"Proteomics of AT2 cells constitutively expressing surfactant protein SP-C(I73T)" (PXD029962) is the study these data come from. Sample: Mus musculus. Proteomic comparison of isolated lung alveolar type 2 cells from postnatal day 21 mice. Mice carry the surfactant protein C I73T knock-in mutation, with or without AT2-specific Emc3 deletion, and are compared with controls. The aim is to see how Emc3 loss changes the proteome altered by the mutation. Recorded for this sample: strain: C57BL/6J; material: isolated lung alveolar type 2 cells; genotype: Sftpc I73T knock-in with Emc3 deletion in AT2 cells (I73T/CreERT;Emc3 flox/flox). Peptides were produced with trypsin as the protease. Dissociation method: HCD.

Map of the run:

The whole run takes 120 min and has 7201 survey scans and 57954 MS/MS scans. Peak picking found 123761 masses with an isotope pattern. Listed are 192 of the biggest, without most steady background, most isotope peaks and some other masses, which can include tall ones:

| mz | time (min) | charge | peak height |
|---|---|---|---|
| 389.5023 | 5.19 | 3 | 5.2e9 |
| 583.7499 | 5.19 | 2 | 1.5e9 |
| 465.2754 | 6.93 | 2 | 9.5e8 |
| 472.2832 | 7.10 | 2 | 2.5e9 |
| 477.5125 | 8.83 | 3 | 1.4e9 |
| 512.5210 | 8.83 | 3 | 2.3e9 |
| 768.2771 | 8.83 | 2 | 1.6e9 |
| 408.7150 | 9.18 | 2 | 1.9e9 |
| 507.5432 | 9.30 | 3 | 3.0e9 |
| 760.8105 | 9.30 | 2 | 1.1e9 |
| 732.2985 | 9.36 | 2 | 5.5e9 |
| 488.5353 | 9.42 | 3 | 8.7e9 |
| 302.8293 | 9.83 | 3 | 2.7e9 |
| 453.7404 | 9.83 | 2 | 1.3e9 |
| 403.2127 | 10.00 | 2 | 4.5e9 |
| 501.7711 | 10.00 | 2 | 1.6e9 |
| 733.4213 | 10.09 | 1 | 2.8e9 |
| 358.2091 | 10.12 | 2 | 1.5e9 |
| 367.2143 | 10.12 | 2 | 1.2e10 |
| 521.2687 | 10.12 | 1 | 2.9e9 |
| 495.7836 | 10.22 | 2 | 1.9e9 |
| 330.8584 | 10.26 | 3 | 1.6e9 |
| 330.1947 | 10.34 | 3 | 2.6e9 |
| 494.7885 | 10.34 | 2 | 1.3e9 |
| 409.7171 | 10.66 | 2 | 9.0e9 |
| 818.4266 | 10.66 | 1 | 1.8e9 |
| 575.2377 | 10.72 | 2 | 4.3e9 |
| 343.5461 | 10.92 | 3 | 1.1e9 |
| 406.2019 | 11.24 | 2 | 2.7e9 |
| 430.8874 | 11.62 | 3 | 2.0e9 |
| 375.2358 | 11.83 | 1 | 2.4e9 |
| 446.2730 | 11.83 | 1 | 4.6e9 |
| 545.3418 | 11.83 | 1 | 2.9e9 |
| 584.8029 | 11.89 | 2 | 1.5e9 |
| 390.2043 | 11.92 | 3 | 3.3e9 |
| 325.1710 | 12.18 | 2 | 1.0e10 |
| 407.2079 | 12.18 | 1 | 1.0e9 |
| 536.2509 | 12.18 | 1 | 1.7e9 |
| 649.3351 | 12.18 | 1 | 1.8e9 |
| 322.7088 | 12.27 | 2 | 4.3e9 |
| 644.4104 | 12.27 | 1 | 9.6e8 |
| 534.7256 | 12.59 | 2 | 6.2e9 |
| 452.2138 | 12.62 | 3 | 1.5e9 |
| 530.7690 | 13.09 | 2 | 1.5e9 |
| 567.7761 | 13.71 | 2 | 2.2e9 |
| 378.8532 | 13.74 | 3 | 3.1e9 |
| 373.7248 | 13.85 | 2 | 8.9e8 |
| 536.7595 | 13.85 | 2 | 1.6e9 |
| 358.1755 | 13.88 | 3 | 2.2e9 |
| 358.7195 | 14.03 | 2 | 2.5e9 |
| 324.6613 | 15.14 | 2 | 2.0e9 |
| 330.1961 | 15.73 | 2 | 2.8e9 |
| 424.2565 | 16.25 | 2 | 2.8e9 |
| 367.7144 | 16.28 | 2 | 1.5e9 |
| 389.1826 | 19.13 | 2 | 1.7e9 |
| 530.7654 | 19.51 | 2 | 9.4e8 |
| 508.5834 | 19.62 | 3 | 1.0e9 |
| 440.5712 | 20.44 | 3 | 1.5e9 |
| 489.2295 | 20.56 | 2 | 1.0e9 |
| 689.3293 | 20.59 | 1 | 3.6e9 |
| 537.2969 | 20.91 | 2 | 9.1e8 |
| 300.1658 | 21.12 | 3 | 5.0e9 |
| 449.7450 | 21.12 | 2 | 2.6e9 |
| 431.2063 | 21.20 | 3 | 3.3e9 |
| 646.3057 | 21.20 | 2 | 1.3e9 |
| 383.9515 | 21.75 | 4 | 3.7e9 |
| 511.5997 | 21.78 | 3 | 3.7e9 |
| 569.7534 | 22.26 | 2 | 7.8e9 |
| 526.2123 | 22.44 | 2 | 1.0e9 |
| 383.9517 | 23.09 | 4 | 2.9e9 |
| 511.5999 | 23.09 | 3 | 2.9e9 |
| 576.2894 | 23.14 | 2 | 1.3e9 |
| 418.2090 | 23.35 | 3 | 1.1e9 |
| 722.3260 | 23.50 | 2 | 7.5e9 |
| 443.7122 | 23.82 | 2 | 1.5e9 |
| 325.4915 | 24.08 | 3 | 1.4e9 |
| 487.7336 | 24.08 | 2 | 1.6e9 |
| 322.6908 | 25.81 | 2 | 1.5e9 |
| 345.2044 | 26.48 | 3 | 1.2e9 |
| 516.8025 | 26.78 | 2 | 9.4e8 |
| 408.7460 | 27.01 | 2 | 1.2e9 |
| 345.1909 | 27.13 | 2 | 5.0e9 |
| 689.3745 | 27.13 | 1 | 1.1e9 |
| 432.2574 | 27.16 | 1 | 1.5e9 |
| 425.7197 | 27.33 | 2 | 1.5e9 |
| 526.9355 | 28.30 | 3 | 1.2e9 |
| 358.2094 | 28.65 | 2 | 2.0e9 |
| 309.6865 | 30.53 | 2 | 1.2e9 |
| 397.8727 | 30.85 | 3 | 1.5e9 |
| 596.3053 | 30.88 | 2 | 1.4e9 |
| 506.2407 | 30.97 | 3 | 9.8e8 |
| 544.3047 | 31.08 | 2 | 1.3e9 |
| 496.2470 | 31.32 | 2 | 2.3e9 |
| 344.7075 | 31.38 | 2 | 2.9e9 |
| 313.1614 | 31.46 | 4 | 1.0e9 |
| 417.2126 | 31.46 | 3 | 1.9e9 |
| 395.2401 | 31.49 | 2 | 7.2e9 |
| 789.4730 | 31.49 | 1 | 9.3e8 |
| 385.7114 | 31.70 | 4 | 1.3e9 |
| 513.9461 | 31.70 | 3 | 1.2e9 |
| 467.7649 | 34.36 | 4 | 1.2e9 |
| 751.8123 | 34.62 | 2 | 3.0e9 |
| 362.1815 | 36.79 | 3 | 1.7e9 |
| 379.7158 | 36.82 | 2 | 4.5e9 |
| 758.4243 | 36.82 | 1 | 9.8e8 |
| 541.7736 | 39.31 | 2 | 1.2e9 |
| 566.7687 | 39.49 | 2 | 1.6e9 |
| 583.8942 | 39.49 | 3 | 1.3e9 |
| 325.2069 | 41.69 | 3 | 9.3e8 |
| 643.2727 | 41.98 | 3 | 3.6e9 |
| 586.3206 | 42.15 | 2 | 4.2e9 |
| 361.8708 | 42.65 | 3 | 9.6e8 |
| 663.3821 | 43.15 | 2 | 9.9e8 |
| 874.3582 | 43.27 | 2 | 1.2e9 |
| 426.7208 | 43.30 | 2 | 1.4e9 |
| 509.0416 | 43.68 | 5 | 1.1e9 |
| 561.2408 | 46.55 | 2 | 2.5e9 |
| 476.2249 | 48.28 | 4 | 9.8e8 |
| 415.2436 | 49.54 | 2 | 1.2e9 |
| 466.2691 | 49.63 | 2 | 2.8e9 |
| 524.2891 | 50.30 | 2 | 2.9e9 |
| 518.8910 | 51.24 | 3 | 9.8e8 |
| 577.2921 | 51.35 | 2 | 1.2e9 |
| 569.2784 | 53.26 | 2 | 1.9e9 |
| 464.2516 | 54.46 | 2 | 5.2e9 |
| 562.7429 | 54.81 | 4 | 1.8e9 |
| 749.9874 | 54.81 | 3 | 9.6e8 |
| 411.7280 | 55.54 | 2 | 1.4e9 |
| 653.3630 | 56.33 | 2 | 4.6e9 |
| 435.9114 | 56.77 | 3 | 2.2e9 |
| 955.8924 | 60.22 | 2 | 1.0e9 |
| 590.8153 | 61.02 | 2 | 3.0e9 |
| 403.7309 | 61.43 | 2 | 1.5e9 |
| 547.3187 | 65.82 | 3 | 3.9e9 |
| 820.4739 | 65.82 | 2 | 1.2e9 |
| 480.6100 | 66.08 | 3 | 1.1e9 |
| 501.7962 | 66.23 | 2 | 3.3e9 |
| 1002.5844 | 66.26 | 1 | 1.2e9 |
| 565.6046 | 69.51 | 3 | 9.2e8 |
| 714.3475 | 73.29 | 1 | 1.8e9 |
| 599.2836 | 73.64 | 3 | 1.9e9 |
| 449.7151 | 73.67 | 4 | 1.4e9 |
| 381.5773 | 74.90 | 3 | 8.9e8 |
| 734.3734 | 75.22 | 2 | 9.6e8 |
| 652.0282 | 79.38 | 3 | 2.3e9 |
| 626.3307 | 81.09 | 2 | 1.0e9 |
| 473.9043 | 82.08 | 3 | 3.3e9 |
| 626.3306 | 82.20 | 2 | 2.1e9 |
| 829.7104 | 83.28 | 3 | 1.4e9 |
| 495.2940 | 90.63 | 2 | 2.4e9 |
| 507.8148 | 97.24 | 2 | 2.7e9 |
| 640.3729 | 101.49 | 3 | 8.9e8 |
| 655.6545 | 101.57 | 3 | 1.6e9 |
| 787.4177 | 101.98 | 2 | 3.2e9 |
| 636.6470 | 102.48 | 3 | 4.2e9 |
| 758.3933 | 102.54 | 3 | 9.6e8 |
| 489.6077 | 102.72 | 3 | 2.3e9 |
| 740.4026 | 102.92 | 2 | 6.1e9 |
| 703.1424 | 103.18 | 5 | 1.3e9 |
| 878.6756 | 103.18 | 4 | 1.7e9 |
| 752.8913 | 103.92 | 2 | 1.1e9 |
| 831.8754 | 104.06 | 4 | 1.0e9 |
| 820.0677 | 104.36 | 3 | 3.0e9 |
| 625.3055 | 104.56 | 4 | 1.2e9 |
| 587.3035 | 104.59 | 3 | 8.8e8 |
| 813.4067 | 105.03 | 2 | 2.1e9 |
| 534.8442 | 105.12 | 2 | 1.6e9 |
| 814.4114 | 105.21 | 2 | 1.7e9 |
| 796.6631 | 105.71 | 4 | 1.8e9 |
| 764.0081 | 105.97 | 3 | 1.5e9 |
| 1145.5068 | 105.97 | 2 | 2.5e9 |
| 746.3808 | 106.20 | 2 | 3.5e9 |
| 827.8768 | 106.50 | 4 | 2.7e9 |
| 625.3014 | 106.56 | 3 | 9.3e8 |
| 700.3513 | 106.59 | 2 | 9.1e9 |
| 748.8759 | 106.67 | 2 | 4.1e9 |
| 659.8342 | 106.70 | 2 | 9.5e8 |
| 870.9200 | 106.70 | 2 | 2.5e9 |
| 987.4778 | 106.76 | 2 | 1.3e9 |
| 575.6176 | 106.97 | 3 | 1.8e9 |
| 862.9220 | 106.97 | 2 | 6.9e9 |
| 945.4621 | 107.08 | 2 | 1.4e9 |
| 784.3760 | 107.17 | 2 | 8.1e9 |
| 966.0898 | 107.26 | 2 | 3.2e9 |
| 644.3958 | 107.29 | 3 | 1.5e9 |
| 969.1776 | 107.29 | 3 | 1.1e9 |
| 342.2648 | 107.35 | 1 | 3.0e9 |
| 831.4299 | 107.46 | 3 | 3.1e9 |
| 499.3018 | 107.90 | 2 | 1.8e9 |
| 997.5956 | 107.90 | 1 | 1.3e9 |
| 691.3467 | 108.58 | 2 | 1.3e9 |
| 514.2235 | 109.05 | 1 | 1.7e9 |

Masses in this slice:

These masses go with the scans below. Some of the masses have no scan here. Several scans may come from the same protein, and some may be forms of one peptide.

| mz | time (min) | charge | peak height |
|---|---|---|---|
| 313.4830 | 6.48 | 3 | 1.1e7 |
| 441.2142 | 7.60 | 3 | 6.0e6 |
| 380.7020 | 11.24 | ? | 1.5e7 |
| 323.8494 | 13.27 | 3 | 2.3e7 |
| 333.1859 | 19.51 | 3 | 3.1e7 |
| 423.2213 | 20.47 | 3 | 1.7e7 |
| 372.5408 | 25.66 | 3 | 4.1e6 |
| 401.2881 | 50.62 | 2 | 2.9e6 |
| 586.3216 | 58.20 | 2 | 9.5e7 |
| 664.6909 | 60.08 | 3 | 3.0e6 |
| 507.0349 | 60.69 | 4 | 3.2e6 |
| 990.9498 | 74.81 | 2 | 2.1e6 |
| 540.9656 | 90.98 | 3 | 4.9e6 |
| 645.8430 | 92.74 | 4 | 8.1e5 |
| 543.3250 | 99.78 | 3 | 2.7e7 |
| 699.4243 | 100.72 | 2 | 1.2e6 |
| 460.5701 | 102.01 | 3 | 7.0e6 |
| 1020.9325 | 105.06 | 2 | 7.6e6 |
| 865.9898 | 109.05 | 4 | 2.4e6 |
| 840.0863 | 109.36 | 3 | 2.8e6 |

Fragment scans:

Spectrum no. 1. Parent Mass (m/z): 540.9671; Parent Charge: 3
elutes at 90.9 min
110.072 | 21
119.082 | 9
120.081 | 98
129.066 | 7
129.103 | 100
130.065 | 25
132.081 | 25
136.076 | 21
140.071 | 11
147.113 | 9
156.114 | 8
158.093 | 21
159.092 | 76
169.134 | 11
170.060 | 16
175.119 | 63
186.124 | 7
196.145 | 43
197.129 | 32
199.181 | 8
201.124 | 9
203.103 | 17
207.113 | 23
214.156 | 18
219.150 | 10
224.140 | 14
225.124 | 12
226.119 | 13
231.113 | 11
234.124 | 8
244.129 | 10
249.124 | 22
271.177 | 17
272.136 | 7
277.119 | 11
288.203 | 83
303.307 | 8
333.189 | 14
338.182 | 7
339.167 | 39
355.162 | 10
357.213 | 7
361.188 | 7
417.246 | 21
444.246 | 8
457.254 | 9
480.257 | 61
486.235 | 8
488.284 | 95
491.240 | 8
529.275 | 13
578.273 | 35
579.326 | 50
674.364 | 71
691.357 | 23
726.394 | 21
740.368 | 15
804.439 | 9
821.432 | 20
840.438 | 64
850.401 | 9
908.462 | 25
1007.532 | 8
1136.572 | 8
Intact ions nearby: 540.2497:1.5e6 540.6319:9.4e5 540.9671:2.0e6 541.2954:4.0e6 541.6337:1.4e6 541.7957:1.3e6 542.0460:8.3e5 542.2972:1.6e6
Peptide call: LKDKEVSFWAELR [firm]
Peak labels:
| m/z | ion |
|---|---|
| 120.08 | Imm-F |
| 158.09 | y1-NH3+ |
| 159.09 | Imm-W |
| 175.12 | y1+ |
| 271.18 | y2-NH3+ |
| 288.20 | y2+ |
| 357.21 | b3+ |
| 417.25 | y3+ |
| 444.25 | int KEVS |
| 488.28 | y4+ |
| 674.36 | y5+ |
| 821.43 | y6+ |
| 908.46 | y7+ |
| 1007.53 | y8+ |
| 1136.57 | y9+ |
Another precursor seems to contribute: QLNFVFTGR (2+, m/z 541.30): y3+ 333.19, y4+ 480.26, y5+ 579.33, y6+ 726.39, y7+ 840.44

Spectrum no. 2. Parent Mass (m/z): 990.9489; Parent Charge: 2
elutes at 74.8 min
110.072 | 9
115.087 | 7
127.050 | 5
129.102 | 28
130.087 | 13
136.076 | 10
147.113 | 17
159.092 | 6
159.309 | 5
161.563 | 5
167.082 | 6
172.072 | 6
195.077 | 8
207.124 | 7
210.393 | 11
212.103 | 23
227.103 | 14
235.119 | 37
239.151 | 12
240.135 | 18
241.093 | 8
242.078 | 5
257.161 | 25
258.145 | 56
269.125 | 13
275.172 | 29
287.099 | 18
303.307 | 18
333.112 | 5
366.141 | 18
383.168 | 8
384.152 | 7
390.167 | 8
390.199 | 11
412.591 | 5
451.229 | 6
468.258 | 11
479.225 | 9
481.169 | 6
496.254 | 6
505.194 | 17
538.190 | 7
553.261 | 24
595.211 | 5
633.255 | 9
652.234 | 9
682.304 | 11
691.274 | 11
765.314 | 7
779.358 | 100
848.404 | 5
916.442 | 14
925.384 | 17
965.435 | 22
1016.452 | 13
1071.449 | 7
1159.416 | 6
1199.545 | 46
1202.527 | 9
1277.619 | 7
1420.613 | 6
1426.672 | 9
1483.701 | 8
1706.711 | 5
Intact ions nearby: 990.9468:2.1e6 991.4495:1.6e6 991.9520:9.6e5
Peptide call: NGN[Deamidated]PNGGGLPHWPEYDQK [tentative]; alternatively NGNPN[Deamidated]GGGLPHWPEYDQK [speculative]; alternatively N[Deamidated]GNPNGGGLPHWPEYDQK [speculative]
Peak labels, assuming the first:
| m/z | ion |
|---|---|
| 110.07 | Imm-H |
| 129.10 | y1-H2O+ |
| 130.09 | y1-NH3+ |
| 136.08 | Imm-Y |
| 147.11 | y1+ |
| 159.09 | Imm-W |
| 172.07 | b2+ |
| 207.12 | int PH-CO |
| 212.10 | int PN |
| 227.10 | int PE |
| 235.12 | int PH |
| 257.16 | y2-H2O+ |
| 258.15 | y2-NH3+ |
| 269.13 | int PNG |
| 275.17 | y2+ |
| 287.10 | b3+ |
| 366.14 | b4-H2O+ |
| 383.17 | int PNGGG |
| 384.15 | b4+ |
| 390.17 | int PEY |
| 390.20 | y3+ |
| 481.17 | b5-NH3+ |
| 496.25 | int PNGGGL |
| 505.19 | int PEYD |
| 538.19 | b6-NH3+ |
| 553.26 | y4+ |
| 595.21 | b7-NH3+ |
| 633.26 | int PEYDQ |
| 652.23 | b8-NH3+ |
| 682.30 | y5+ |
| 765.31 | b9-NH3+ |
| 779.36 | y6+ |
| 965.44 | y7+ |
| 1016.45 | b11+ |
| 1199.55 | y9+ |
| 1202.53 | b12+ |
| 1426.67 | y12+ |
| 1483.70 | y13+ |
| 1706.71 | b16+ |

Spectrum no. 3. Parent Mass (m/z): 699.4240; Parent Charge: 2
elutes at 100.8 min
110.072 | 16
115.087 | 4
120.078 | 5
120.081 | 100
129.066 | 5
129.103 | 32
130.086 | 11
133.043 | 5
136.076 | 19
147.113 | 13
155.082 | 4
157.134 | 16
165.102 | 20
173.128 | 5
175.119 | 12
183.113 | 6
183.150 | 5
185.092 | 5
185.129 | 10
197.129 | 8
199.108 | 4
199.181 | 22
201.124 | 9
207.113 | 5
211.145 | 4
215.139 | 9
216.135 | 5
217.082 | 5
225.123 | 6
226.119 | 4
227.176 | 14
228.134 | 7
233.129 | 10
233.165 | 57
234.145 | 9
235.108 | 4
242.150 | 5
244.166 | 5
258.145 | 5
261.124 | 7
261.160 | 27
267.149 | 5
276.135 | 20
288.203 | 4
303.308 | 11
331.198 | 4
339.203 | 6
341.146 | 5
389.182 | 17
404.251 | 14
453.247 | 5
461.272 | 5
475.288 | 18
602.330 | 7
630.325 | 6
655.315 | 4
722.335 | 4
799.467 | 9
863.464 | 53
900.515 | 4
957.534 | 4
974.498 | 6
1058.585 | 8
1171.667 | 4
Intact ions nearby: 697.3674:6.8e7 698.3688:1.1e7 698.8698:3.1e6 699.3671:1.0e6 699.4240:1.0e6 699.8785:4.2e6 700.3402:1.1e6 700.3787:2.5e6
Peptide call: LLITGTPLQNSLK [good]
Peak labels:
| m/z | ion |
|---|---|
| 129.10 | y1-H2O+ |
| 130.09 | y1-NH3+ |
| 147.11 | y1+ |
| 199.18 | a2+ |
| 227.18 | b2+ |
| 461.27 | y4+ |
| 799.47 | y7+ |
| 900.52 | y8+ |
| 957.53 | y9+ |
| 1058.59 | y10+ |
| 1171.67 | y11+ |

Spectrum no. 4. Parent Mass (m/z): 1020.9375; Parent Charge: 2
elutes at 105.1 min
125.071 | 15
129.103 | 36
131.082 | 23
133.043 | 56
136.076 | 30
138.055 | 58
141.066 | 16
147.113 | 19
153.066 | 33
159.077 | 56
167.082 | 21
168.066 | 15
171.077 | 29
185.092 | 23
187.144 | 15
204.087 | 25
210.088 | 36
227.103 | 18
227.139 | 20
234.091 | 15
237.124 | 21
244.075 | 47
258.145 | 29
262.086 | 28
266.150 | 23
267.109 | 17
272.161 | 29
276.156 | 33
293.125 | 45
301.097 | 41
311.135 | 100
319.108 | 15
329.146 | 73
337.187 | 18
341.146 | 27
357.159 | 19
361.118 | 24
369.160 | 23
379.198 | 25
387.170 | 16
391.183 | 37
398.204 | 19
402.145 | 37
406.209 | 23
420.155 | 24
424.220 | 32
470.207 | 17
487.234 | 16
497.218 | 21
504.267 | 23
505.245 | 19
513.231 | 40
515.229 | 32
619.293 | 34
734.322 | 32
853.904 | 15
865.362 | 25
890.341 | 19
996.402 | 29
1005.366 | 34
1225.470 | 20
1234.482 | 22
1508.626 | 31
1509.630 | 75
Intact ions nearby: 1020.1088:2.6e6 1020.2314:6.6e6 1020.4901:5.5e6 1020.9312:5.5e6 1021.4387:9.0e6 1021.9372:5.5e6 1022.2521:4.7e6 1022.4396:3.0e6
Peptide call: GTC[Carbamidomethyl]TLPSVNDMMDDIDEK [firm]
Peak labels:
| m/z | ion |
|---|---|
| 129.10 | y1-H2O+ |
| 131.08 | a2+ |
| 133.04 | Imm-C(cam) |
| 141.07 | b2-H2O+ |
| 147.11 | y1+ |
| 159.08 | b2+ |
| 258.15 | y2-H2O+ |
| 276.16 | y2+ |
| 301.10 | b3-H2O+ |
| 319.11 | b3+ |
| 329.15 | int VND |
| 361.12 | int NDM |
| 391.18 | y3+ |
| 398.20 | int PSVN |
| 402.15 | b4-H2O+ |
| 420.16 | b4+ |
| 504.27 | y4+ |
| 513.23 | int PSVND |
| 515.23 | b5-H2O+ |
| 619.29 | y5+ |
| 734.32 | y6+ |
| 865.36 | y7+ |
| 996.40 | y8+ |
| 1225.47 | y10+ |
| 1508.63 | y13+ |

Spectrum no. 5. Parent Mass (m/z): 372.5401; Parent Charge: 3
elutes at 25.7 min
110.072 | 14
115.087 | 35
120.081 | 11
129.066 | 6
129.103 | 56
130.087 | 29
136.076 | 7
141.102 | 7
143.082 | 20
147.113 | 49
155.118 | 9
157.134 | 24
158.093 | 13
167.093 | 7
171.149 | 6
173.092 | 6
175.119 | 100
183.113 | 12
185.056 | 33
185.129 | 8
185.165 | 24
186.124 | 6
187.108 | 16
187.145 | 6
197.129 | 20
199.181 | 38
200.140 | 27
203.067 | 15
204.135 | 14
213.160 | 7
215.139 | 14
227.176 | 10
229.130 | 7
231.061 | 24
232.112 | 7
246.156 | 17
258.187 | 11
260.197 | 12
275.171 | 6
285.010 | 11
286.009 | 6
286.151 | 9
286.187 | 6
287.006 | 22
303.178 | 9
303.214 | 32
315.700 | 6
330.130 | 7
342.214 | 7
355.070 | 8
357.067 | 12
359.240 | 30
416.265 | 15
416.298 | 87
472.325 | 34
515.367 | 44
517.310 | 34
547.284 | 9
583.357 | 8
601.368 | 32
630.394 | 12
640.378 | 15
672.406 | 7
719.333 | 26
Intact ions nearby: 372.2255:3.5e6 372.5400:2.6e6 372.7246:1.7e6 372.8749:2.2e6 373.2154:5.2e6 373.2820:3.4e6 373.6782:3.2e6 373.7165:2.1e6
Peptide call: VLAIGDEKDR [fair]
Peak labels:
| m/z | ion |
|---|---|
| 158.09 | y1-NH3+ |
| 175.12 | y1+ |
| 185.17 | a2+ |
| 213.16 | b2+ |
| 547.28 | y4+ |
| 719.33 | y6+ |

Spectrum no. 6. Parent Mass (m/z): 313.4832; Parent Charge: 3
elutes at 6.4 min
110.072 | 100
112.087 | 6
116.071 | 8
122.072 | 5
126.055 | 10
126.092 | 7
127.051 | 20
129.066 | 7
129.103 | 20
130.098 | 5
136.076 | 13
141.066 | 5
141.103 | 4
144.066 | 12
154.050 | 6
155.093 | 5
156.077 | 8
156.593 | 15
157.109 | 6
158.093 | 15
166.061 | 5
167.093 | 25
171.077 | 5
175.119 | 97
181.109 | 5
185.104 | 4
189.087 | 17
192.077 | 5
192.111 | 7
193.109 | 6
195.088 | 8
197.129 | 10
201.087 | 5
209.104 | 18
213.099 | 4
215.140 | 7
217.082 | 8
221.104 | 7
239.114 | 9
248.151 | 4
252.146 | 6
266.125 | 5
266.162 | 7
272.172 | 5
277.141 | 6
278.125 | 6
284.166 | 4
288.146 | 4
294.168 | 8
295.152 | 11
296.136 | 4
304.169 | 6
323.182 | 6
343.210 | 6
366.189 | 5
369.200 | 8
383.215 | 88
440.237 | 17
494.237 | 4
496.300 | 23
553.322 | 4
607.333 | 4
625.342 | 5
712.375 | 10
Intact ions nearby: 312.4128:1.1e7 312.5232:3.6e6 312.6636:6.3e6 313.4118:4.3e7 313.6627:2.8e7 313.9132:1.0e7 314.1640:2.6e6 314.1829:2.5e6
Peptide call: RHM[Oxidation]DAHR [tentative]
Peak labels:
| m/z | ion |
|---|---|
| 110.07 | Imm-H |
| 112.09 | Imm-R-NH3 |
| 156.59 | y2++ |
| 157.11 | y1-H2O+ |
| 158.09 | y1-NH3+ |
| 175.12 | y1+ |
| 181.11 | int AH-CO |
| 192.11 | y3++ |
| 209.10 | int AH |
| 221.10 | b3++ |
| 277.14 | b2-NH3+ |
| 294.17 | b2+ |
| 295.15 | y2-NH3+ |
| 366.19 | y3-NH3+ |
| 383.22 | y3+ |

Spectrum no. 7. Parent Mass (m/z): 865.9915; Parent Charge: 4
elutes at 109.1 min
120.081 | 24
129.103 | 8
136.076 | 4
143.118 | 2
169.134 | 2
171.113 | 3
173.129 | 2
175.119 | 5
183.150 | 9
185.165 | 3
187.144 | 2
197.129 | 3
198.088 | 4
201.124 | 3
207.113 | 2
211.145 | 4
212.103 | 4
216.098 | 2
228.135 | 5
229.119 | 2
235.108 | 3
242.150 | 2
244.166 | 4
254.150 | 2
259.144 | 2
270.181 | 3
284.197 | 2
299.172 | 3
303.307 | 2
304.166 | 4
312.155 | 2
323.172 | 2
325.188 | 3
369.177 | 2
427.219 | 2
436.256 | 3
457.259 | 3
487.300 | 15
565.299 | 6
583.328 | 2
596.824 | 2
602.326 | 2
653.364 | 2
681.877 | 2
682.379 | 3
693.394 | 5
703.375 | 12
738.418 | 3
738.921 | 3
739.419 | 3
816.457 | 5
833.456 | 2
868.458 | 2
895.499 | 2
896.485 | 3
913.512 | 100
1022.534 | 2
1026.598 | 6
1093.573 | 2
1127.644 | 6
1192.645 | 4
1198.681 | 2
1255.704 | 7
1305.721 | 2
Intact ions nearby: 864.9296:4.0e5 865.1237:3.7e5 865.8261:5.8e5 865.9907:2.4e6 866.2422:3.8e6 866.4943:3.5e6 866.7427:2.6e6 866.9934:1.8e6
Peptide call: GVFPPQLEKPTMAVIGLVQSLGATIPITDLQAR [good]
Peak labels:
| m/z | ion |
|---|---|
| 120.08 | Imm-F |
| 129.10 | a2+ |
| 143.12 | int AV-CO |
| 171.11 | int AV |
| 173.13 | int SL-CO |
| 175.12 | y1+ |
| 183.15 | int IP-CO |
| 198.09 | int QS-H2O |
| 201.12 | int SL |
| 211.15 | int IP |
| 216.10 | int QS |
| 228.14 | int VQ |
| 229.12 | int DL |
| 242.15 | int QL |
| 270.18 | int VIG |
| 284.20 | int AVI |
| 304.17 | b3+ |
| 323.17 | int PPQ |
| 427.22 | int PITD |
| 436.26 | int PPQL |
| 457.26 | y8++ |
| 487.30 | y4+ |
| 565.30 | int PPQLE |
| 602.33 | y5+ |
| 693.39 | int PPQLEK |
| 703.38 | y6+ |
| 739.42 | b7+ |
| 816.46 | y7+ |
| 833.46 | b16++ |
| 868.46 | b8+ |
| 895.50 | y8-H2O+ |
| 896.49 | y8-NH3+ |
| 913.51 | y8+ |
| 1026.60 | y9+ |
| 1127.64 | y10+ |
| 1198.68 | y11+ |
| 1255.70 | y12+ |

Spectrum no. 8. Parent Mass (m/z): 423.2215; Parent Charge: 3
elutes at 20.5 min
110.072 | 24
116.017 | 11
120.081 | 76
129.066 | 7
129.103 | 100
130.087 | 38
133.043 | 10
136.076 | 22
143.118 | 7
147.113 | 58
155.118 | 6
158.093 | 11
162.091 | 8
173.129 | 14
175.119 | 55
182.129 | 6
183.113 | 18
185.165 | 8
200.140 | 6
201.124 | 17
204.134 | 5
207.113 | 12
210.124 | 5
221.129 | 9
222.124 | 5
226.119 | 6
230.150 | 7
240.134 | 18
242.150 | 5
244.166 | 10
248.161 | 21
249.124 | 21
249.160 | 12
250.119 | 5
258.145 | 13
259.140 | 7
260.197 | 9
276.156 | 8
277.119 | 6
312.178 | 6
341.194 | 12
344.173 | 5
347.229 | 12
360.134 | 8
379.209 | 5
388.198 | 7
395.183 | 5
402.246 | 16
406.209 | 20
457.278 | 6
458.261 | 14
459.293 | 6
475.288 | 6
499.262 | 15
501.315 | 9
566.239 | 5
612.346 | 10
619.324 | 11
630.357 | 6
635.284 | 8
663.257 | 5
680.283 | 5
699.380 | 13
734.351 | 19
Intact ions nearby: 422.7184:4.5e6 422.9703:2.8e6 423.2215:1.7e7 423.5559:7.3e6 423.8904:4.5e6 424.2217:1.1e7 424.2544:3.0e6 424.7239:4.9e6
Peptide call: KNYC[Carbamidomethyl]NIQVTK [firm]
Peak labels:
| m/z | ion |
|---|---|
| 129.10 | y1-H2O+ |
| 130.09 | y1-NH3+ |
| 133.04 | Imm-C(cam) |
| 136.08 | Imm-Y |
| 147.11 | y1+ |
| 226.12 | b2-NH3+ |
| 230.15 | y2-H2O+ |
| 248.16 | y2+ |
| 347.23 | y3+ |
| 388.20 | b3-H2O+ |
| 406.21 | b3+ |
| 457.28 | y4-H2O+ |
| 458.26 | y4-NH3+ |
| 475.29 | y4+ |
| 566.24 | b4+ |
| 663.26 | b5-NH3+ |
| 680.28 | b5+ |

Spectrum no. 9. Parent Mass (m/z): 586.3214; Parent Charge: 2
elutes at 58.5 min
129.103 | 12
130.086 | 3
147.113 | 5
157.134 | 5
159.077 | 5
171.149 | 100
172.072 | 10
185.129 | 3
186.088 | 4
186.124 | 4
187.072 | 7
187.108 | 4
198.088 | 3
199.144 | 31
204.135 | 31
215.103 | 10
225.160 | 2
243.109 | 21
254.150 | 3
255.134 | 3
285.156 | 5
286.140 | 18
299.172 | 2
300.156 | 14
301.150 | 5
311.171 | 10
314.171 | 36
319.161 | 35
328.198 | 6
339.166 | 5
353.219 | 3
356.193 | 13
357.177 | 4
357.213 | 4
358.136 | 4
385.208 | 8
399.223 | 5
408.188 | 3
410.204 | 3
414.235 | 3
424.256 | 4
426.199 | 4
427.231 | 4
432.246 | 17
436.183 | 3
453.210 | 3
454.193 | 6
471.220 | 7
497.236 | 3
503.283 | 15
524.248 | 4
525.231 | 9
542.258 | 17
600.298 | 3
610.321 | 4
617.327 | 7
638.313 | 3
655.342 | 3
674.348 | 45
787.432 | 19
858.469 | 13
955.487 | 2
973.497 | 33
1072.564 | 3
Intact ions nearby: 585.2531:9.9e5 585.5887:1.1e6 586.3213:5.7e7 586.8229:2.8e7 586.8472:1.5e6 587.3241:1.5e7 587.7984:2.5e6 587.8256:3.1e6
Peptide call: VVDALGNAIDGK [firm]
Peak labels:
| m/z | ion |
|---|---|
| 129.10 | y1-H2O+ |
| 130.09 | y1-NH3+ |
| 147.11 | y1+ |
| 157.13 | int AL-CO |
| 159.08 | int DA-CO |
| 171.15 | a2+ |
| 172.07 | int GN |
| 185.13 | int AL |
| 186.09 | int NA |
| 186.12 | y2-H2O+ |
| 187.07 | int DA |
| 187.11 | y2-NH3+ |
| 199.14 | b2+ |
| 204.14 | y2+ |
| 215.10 | int VD |
| 243.11 | int GNA |
| 285.16 | int LGN |
| 286.14 | int VDA |
| 299.17 | int NAI |
| 300.16 | int DAL |
| 301.15 | y3-H2O+ |
| 314.17 | b3+ |
| 319.16 | y3+ |
| 356.19 | int ALGN |
| 357.18 | int DALG |
| 357.21 | a4+ |
| 385.21 | b4+ |
| 399.22 | int VDAL |
| 414.24 | y4-H2O+ |
| 432.25 | y4+ |
| 503.28 | y5+ |
| 600.30 | y6-NH3+ |
| 617.33 | y6+ |
| 674.35 | y7+ |
| 787.43 | y8+ |
| 858.47 | y9+ |
| 955.49 | y10-H2O+ |
| 973.50 | y10+ |
| 1072.56 | y11+ |

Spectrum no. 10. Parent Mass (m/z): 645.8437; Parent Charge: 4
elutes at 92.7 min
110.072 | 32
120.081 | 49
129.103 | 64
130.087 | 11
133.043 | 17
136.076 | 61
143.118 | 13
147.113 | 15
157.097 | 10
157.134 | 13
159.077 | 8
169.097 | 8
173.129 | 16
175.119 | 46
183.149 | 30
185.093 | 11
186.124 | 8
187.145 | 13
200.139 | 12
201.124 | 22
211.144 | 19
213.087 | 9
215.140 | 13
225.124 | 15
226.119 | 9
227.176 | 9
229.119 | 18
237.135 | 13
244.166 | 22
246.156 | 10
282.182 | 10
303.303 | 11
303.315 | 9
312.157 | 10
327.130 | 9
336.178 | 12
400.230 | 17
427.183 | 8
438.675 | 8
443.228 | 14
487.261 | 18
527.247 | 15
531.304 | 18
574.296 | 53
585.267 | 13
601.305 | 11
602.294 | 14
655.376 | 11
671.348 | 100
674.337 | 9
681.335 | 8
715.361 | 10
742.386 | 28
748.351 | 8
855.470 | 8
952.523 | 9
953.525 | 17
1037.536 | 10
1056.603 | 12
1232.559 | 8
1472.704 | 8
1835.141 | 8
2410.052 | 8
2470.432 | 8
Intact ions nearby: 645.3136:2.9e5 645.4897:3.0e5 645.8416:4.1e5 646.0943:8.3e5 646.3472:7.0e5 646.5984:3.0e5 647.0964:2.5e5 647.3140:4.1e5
Peptide call: KADGPRPSLDYVELSPLAPSSPQR [good]
Peak labels:
| m/z | ion |
|---|---|
| 136.08 | Imm-Y |
| 175.12 | y1+ |
| 200.14 | b2+ |
| 226.12 | b5-H2O++ |
| 282.18 | int PLA |
| 336.18 | y6++ |
| 400.23 | y3+ |
| 487.26 | y4+ |
| 574.30 | y5+ |
| 671.35 | y6+ |
| 742.39 | y7+ |
| 855.47 | y8+ |
| 952.52 | y9+ |
| 1037.54 | b10+ |

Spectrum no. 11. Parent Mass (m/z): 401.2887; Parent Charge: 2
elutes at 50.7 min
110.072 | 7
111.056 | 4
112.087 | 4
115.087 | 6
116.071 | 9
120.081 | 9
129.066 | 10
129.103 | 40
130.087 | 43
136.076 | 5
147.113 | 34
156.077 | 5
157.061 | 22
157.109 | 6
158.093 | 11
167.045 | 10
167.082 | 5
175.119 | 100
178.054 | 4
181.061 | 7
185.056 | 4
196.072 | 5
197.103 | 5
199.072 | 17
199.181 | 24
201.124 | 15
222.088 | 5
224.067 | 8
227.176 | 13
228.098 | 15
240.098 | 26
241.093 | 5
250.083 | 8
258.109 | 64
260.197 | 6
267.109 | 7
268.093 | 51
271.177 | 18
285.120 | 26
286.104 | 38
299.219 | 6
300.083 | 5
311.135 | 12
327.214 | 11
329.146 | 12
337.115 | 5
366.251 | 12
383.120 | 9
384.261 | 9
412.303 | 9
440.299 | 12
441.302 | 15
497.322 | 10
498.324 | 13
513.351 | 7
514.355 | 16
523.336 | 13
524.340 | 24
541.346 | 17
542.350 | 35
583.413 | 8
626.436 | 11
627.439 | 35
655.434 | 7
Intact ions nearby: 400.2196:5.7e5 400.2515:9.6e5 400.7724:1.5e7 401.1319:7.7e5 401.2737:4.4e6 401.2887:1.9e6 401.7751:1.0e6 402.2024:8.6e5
Peptide call: unknown

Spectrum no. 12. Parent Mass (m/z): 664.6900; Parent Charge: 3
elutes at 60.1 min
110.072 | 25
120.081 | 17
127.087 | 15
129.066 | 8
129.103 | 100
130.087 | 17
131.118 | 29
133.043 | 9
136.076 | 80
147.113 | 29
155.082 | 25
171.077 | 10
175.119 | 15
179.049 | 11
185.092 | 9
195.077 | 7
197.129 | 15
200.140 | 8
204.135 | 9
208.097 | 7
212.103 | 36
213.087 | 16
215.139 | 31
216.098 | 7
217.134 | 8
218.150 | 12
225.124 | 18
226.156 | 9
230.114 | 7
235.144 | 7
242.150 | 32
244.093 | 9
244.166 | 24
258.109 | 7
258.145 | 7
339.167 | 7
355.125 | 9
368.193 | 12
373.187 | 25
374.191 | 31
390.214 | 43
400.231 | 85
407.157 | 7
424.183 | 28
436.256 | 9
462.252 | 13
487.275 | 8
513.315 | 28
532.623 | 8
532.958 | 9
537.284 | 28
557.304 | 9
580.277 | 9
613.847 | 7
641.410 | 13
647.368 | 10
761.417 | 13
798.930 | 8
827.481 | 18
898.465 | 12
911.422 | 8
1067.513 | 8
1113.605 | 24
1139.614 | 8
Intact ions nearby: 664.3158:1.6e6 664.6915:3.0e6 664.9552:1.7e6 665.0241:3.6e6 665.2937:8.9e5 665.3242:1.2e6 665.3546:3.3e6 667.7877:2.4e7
Peptide call: ELPGPGSQLGGTAGEKLPAGR [good]
Peak labels:
| m/z | ion |
|---|---|
| 175.12 | y1+ |
| 212.10 | int GPG |
| 215.14 | a2+ |
| 216.10 | int GGT |
| 225.12 | b2-H2O+ |
| 230.11 | int GTA |
| 258.11 | int AGE |
| 400.23 | y4+ |
| 513.32 | y5+ |
| 557.30 | y12++ |
| 613.85 | y13++ |
| 641.41 | y6+ |
| 827.48 | y8+ |
| 1113.61 | y12+ |

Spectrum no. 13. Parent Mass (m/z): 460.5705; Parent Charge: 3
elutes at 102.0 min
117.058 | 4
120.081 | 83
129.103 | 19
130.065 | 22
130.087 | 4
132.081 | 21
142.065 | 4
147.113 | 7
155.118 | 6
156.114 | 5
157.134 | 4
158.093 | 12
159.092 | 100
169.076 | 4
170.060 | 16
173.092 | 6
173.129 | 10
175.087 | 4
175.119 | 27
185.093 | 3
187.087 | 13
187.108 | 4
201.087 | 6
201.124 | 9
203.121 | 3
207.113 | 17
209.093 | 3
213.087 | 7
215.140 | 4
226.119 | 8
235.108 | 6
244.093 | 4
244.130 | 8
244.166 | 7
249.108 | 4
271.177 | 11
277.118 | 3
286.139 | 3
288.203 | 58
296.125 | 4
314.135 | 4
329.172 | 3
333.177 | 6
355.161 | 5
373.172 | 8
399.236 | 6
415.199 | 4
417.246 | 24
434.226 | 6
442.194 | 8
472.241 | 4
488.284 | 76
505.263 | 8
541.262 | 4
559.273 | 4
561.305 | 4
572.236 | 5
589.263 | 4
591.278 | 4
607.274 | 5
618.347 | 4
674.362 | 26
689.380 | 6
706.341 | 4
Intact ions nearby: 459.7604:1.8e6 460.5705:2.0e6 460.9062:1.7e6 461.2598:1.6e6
Compared with scan 1, the neutral mass is about 241.19 Da lighter. The peaks in common include that scan's y1+, y2+, y3+, y4+ and y5+.
Peptide call: DKEVSFWAELR [firm]
Peak labels:
| m/z | ion |
|---|---|
| 120.08 | Imm-F |
| 158.09 | y1-NH3+ |
| 159.09 | Imm-W |
| 173.09 | int AE-CO |
| 175.12 | y1+ |
| 187.09 | b3++ |
| 187.11 | int VS |
| 201.09 | int AE |
| 207.11 | int SF-CO |
| 226.12 | b2-H2O+ |
| 235.11 | int SF |
| 244.13 | b2+ |
| 271.18 | y2-NH3+ |
| 288.20 | y2+ |
| 329.17 | y5-NH3++ |
| 355.16 | b3-H2O+ |
| 373.17 | b3+ |
| 399.24 | y3-H2O+ |
| 417.25 | y3+ |
| 472.24 | b4+ |
| 488.28 | y4+ |
| 541.26 | b5-H2O+ |
| 559.27 | b5+ |
| 674.36 | y5+ |
| 706.34 | b6+ |
Another precursor seems to contribute: TVENFVALATGEK (3+, m/z 460.25): y1+ 147.11, b2+ 201.12, y3+ 333.18, y4+ 434.23, y5+ 505.26, b5+ 591.28, y6+ 618.35, y7+ 689.38

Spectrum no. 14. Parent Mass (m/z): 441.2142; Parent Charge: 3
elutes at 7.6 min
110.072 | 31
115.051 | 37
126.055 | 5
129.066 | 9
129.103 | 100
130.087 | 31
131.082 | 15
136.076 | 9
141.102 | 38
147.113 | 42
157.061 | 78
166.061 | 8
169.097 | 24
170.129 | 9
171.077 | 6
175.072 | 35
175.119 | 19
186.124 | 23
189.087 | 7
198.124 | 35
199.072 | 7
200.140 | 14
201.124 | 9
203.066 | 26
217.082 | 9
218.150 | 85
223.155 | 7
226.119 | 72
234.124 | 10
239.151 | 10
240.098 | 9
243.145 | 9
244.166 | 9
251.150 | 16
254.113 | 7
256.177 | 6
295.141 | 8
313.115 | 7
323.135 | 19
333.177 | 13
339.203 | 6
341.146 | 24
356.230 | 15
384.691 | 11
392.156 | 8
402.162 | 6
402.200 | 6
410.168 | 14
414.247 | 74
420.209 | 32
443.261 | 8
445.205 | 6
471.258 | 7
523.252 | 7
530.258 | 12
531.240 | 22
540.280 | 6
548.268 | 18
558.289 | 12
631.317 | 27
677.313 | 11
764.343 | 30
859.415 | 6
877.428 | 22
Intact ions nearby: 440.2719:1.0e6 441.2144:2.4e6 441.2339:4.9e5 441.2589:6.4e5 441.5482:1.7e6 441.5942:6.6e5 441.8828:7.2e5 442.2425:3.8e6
Peptide call: SDGK[Carbamidomethyl]ISEQSDAK [tentative]; alternatively [Carbamidomethyl]-SDGKISEQSDAK [speculative]
Peak labels, assuming the first:
| m/z | ion |
|---|---|
| 129.10 | y1-H2O+ |
| 130.09 | y1-NH3+ |
| 147.11 | y1+ |
| 175.07 | a2+ |
| 200.14 | y2-H2O+ |
| 201.12 | y2-NH3+ |
| 203.07 | b2+ |
| 218.15 | y2+ |
| 333.18 | y3+ |
| 356.23 | int GK[Carbamidomethyl]I |
| 402.16 | int QSDA |
| 402.20 | y4-H2O+ |
| 420.21 | y4+ |
| 443.26 | int GK[Carbamidomethyl]IS |
| 445.21 | b4+ |
| 471.26 | int DGK[Carbamidomethyl]I |
| 530.26 | y5-H2O+ |
| 531.24 | y5-NH3+ |
| 540.28 | b5-H2O+ |
| 548.27 | y5+ |
| 558.29 | b5+ |
| 677.31 | y6+ |
| 764.34 | y7+ |
| 859.42 | y8-H2O+ |
| 877.43 | y8+ |

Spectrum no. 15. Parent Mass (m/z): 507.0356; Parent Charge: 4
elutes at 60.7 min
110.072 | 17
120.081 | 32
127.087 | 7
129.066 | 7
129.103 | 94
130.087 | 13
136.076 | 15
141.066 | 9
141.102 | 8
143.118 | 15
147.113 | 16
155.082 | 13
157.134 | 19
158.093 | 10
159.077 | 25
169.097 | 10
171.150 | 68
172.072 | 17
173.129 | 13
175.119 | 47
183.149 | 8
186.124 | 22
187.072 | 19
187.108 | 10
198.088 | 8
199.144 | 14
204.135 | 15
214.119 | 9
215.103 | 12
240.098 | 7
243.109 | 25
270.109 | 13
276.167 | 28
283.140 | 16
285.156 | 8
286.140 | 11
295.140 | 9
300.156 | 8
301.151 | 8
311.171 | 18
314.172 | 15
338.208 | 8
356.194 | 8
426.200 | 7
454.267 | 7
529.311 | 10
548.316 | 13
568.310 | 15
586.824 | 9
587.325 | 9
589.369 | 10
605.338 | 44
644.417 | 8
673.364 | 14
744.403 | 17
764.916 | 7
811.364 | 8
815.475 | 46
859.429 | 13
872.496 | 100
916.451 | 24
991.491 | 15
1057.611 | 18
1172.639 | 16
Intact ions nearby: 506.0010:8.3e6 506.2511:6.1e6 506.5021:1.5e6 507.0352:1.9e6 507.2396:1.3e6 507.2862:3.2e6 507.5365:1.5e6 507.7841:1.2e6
Compared with scan 9, the neutral mass is about 853.49 Da heavier. The peaks in common include scan 9's b2+ and b3+. Moved by the same mass: scan 9's y2+ to 1057.61 (y10+ here), y3+ to 1172.64 (y11+ here).
Peptide call: VVDALGNAIDGKGPIGSK[Carbamidomethyl]TR [fair]
Peak labels:
| m/z | ion |
|---|---|
| 158.09 | y1-NH3+ |
| 171.15 | a2+ |
| 175.12 | y1+ |
| 199.14 | b2+ |
| 243.11 | int GNA |
| 276.17 | y2+ |
| 285.16 | int LGN |
| 286.14 | int VDA |
| 300.16 | int DAL |
| 301.15 | int DGK |
| 314.17 | b3+ |
| 356.19 | int ALGN |
| 529.31 | y10++ |
| 548.32 | y4+ |
| 568.31 | b12-H2O++ |
| 586.82 | y11++ |
| 587.33 | y5-H2O+ |
| 605.34 | y5+ |
| 815.48 | y7+ |
| 872.50 | y8+ |
| 1057.61 | y10+ |
| 1172.64 | y11+ |

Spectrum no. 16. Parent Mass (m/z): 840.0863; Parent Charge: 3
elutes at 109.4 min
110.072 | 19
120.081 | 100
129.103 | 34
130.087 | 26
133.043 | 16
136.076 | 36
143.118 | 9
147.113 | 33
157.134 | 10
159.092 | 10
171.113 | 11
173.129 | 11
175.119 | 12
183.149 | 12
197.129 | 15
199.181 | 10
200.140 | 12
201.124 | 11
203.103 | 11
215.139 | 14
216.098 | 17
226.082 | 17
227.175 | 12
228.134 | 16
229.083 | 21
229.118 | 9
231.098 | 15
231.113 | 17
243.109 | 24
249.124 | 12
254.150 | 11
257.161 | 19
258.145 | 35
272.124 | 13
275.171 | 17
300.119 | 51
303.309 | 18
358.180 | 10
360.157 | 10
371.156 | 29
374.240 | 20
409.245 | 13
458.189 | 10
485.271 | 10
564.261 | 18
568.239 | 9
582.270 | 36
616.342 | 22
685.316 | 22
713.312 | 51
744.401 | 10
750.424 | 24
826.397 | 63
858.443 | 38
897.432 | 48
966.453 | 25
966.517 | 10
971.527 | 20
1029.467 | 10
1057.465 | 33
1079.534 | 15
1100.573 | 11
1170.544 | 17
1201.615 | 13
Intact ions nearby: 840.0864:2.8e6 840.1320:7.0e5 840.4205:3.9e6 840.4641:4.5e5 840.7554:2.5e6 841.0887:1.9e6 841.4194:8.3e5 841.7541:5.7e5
Peptide call: [Acetyl]-MIASHMIAC[Carbamidomethyl]LFTELNQNQVQK [firm]
Peak labels:
| m/z | ion |
|---|---|
| 110.07 | Imm-H |
| 120.08 | Imm-F |
| 129.10 | y1-H2O+ |
| 130.09 | y1-NH3+ |
| 133.04 | Imm-C(cam) |
| 147.11 | y1+ |
| 200.14 | int LN-CO |
| 203.10 | int TE-CO |
| 228.13 | int LN |
| 231.10 | int TE |
| 231.11 | int FT-H2O |
| 243.11 | int NQ |
| 249.12 | int FT |
| 257.16 | y2-H2O+ |
| 258.15 | y2-NH3+ |
| 275.17 | y2+ |
| 358.18 | b3+ |
| 374.24 | y3+ |
| 485.27 | y4-NH3+ |
| 564.26 | b5-H2O+ |
| 582.27 | b5+ |
| 616.34 | y5+ |
| 685.32 | a6+ |
| 713.31 | b6+ |
| 744.40 | y6+ |
| 826.40 | b7+ |
| 858.44 | y7+ |
| 897.43 | b8+ |
| 971.53 | y8+ |
| 1029.47 | a9+ |
| 1057.47 | b9+ |
| 1100.57 | y9+ |
| 1170.54 | b10+ |
| 1201.62 | y10+ |

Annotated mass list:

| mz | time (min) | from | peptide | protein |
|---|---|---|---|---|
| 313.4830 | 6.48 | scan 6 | RHM[Oxidation]DAHR (only a guess) | Chd2, if the peptide is right |
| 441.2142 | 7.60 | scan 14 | SDGK[Carbamidomethyl]ISEQSDAK (uncertain) | Atp5f1a, if the peptide is right |
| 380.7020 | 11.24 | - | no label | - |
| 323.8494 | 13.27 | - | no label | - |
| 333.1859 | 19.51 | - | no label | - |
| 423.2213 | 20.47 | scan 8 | KNYC[Carbamidomethyl]NIQVTK | Arcn1 |
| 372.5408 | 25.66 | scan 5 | VLAIGDEKDR (uncertain) | Gtf3c1, if the peptide is right |
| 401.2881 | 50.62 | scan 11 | no label | - |
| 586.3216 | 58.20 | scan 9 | VVDALGNAIDGK | Atp5f1a |
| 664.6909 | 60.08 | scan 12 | ELPGPGSQLGGTAGEKLPAGR | Eif2b4 |
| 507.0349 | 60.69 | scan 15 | VVDALGNAIDGKGPIGSK[Carbamidomethyl]TR (uncertain) | Atp5f1a, if the peptide is right |
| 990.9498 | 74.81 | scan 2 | NGN[Deamidated]PNGGGLPHWPEYDQK (site uncertain) | Ces1d |
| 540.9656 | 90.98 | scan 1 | LKDKEVSFWAELR | Ces1d |
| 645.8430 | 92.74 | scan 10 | KADGPRPSLDYVELSPLAPSSPQR | Triobp |
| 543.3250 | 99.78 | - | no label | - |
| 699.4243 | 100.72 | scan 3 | LLITGTPLQNSLK | Chd2 (or a close relative) |
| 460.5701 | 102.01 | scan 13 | DKEVSFWAELR | Ces1d |
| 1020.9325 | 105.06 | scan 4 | GTC[Carbamidomethyl]TLPSVNDMMDDIDEK | Fmo3 |
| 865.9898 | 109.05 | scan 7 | GVFPPQLEKPTMAVIGLVQSLGATIPITDLQAR | Fmo3 |
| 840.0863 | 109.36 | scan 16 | [Acetyl]-MIASHMIAC[Carbamidomethyl]LFTELNQNQVQK | Hk2 |

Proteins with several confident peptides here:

- Scans 1, 2 and 13: 3 peptides of Carboxylesterase 1D (Ces1d, Q8VCT4). These scans cover residues 504-521 and 537-549 of its 565 residues.
- Scans 4 and 7: 2 peptides of Flavin-containing monooxygenase 3 (Fmo3, P97501). These scans cover residues 355-387 and 395-412 of its 534 residues.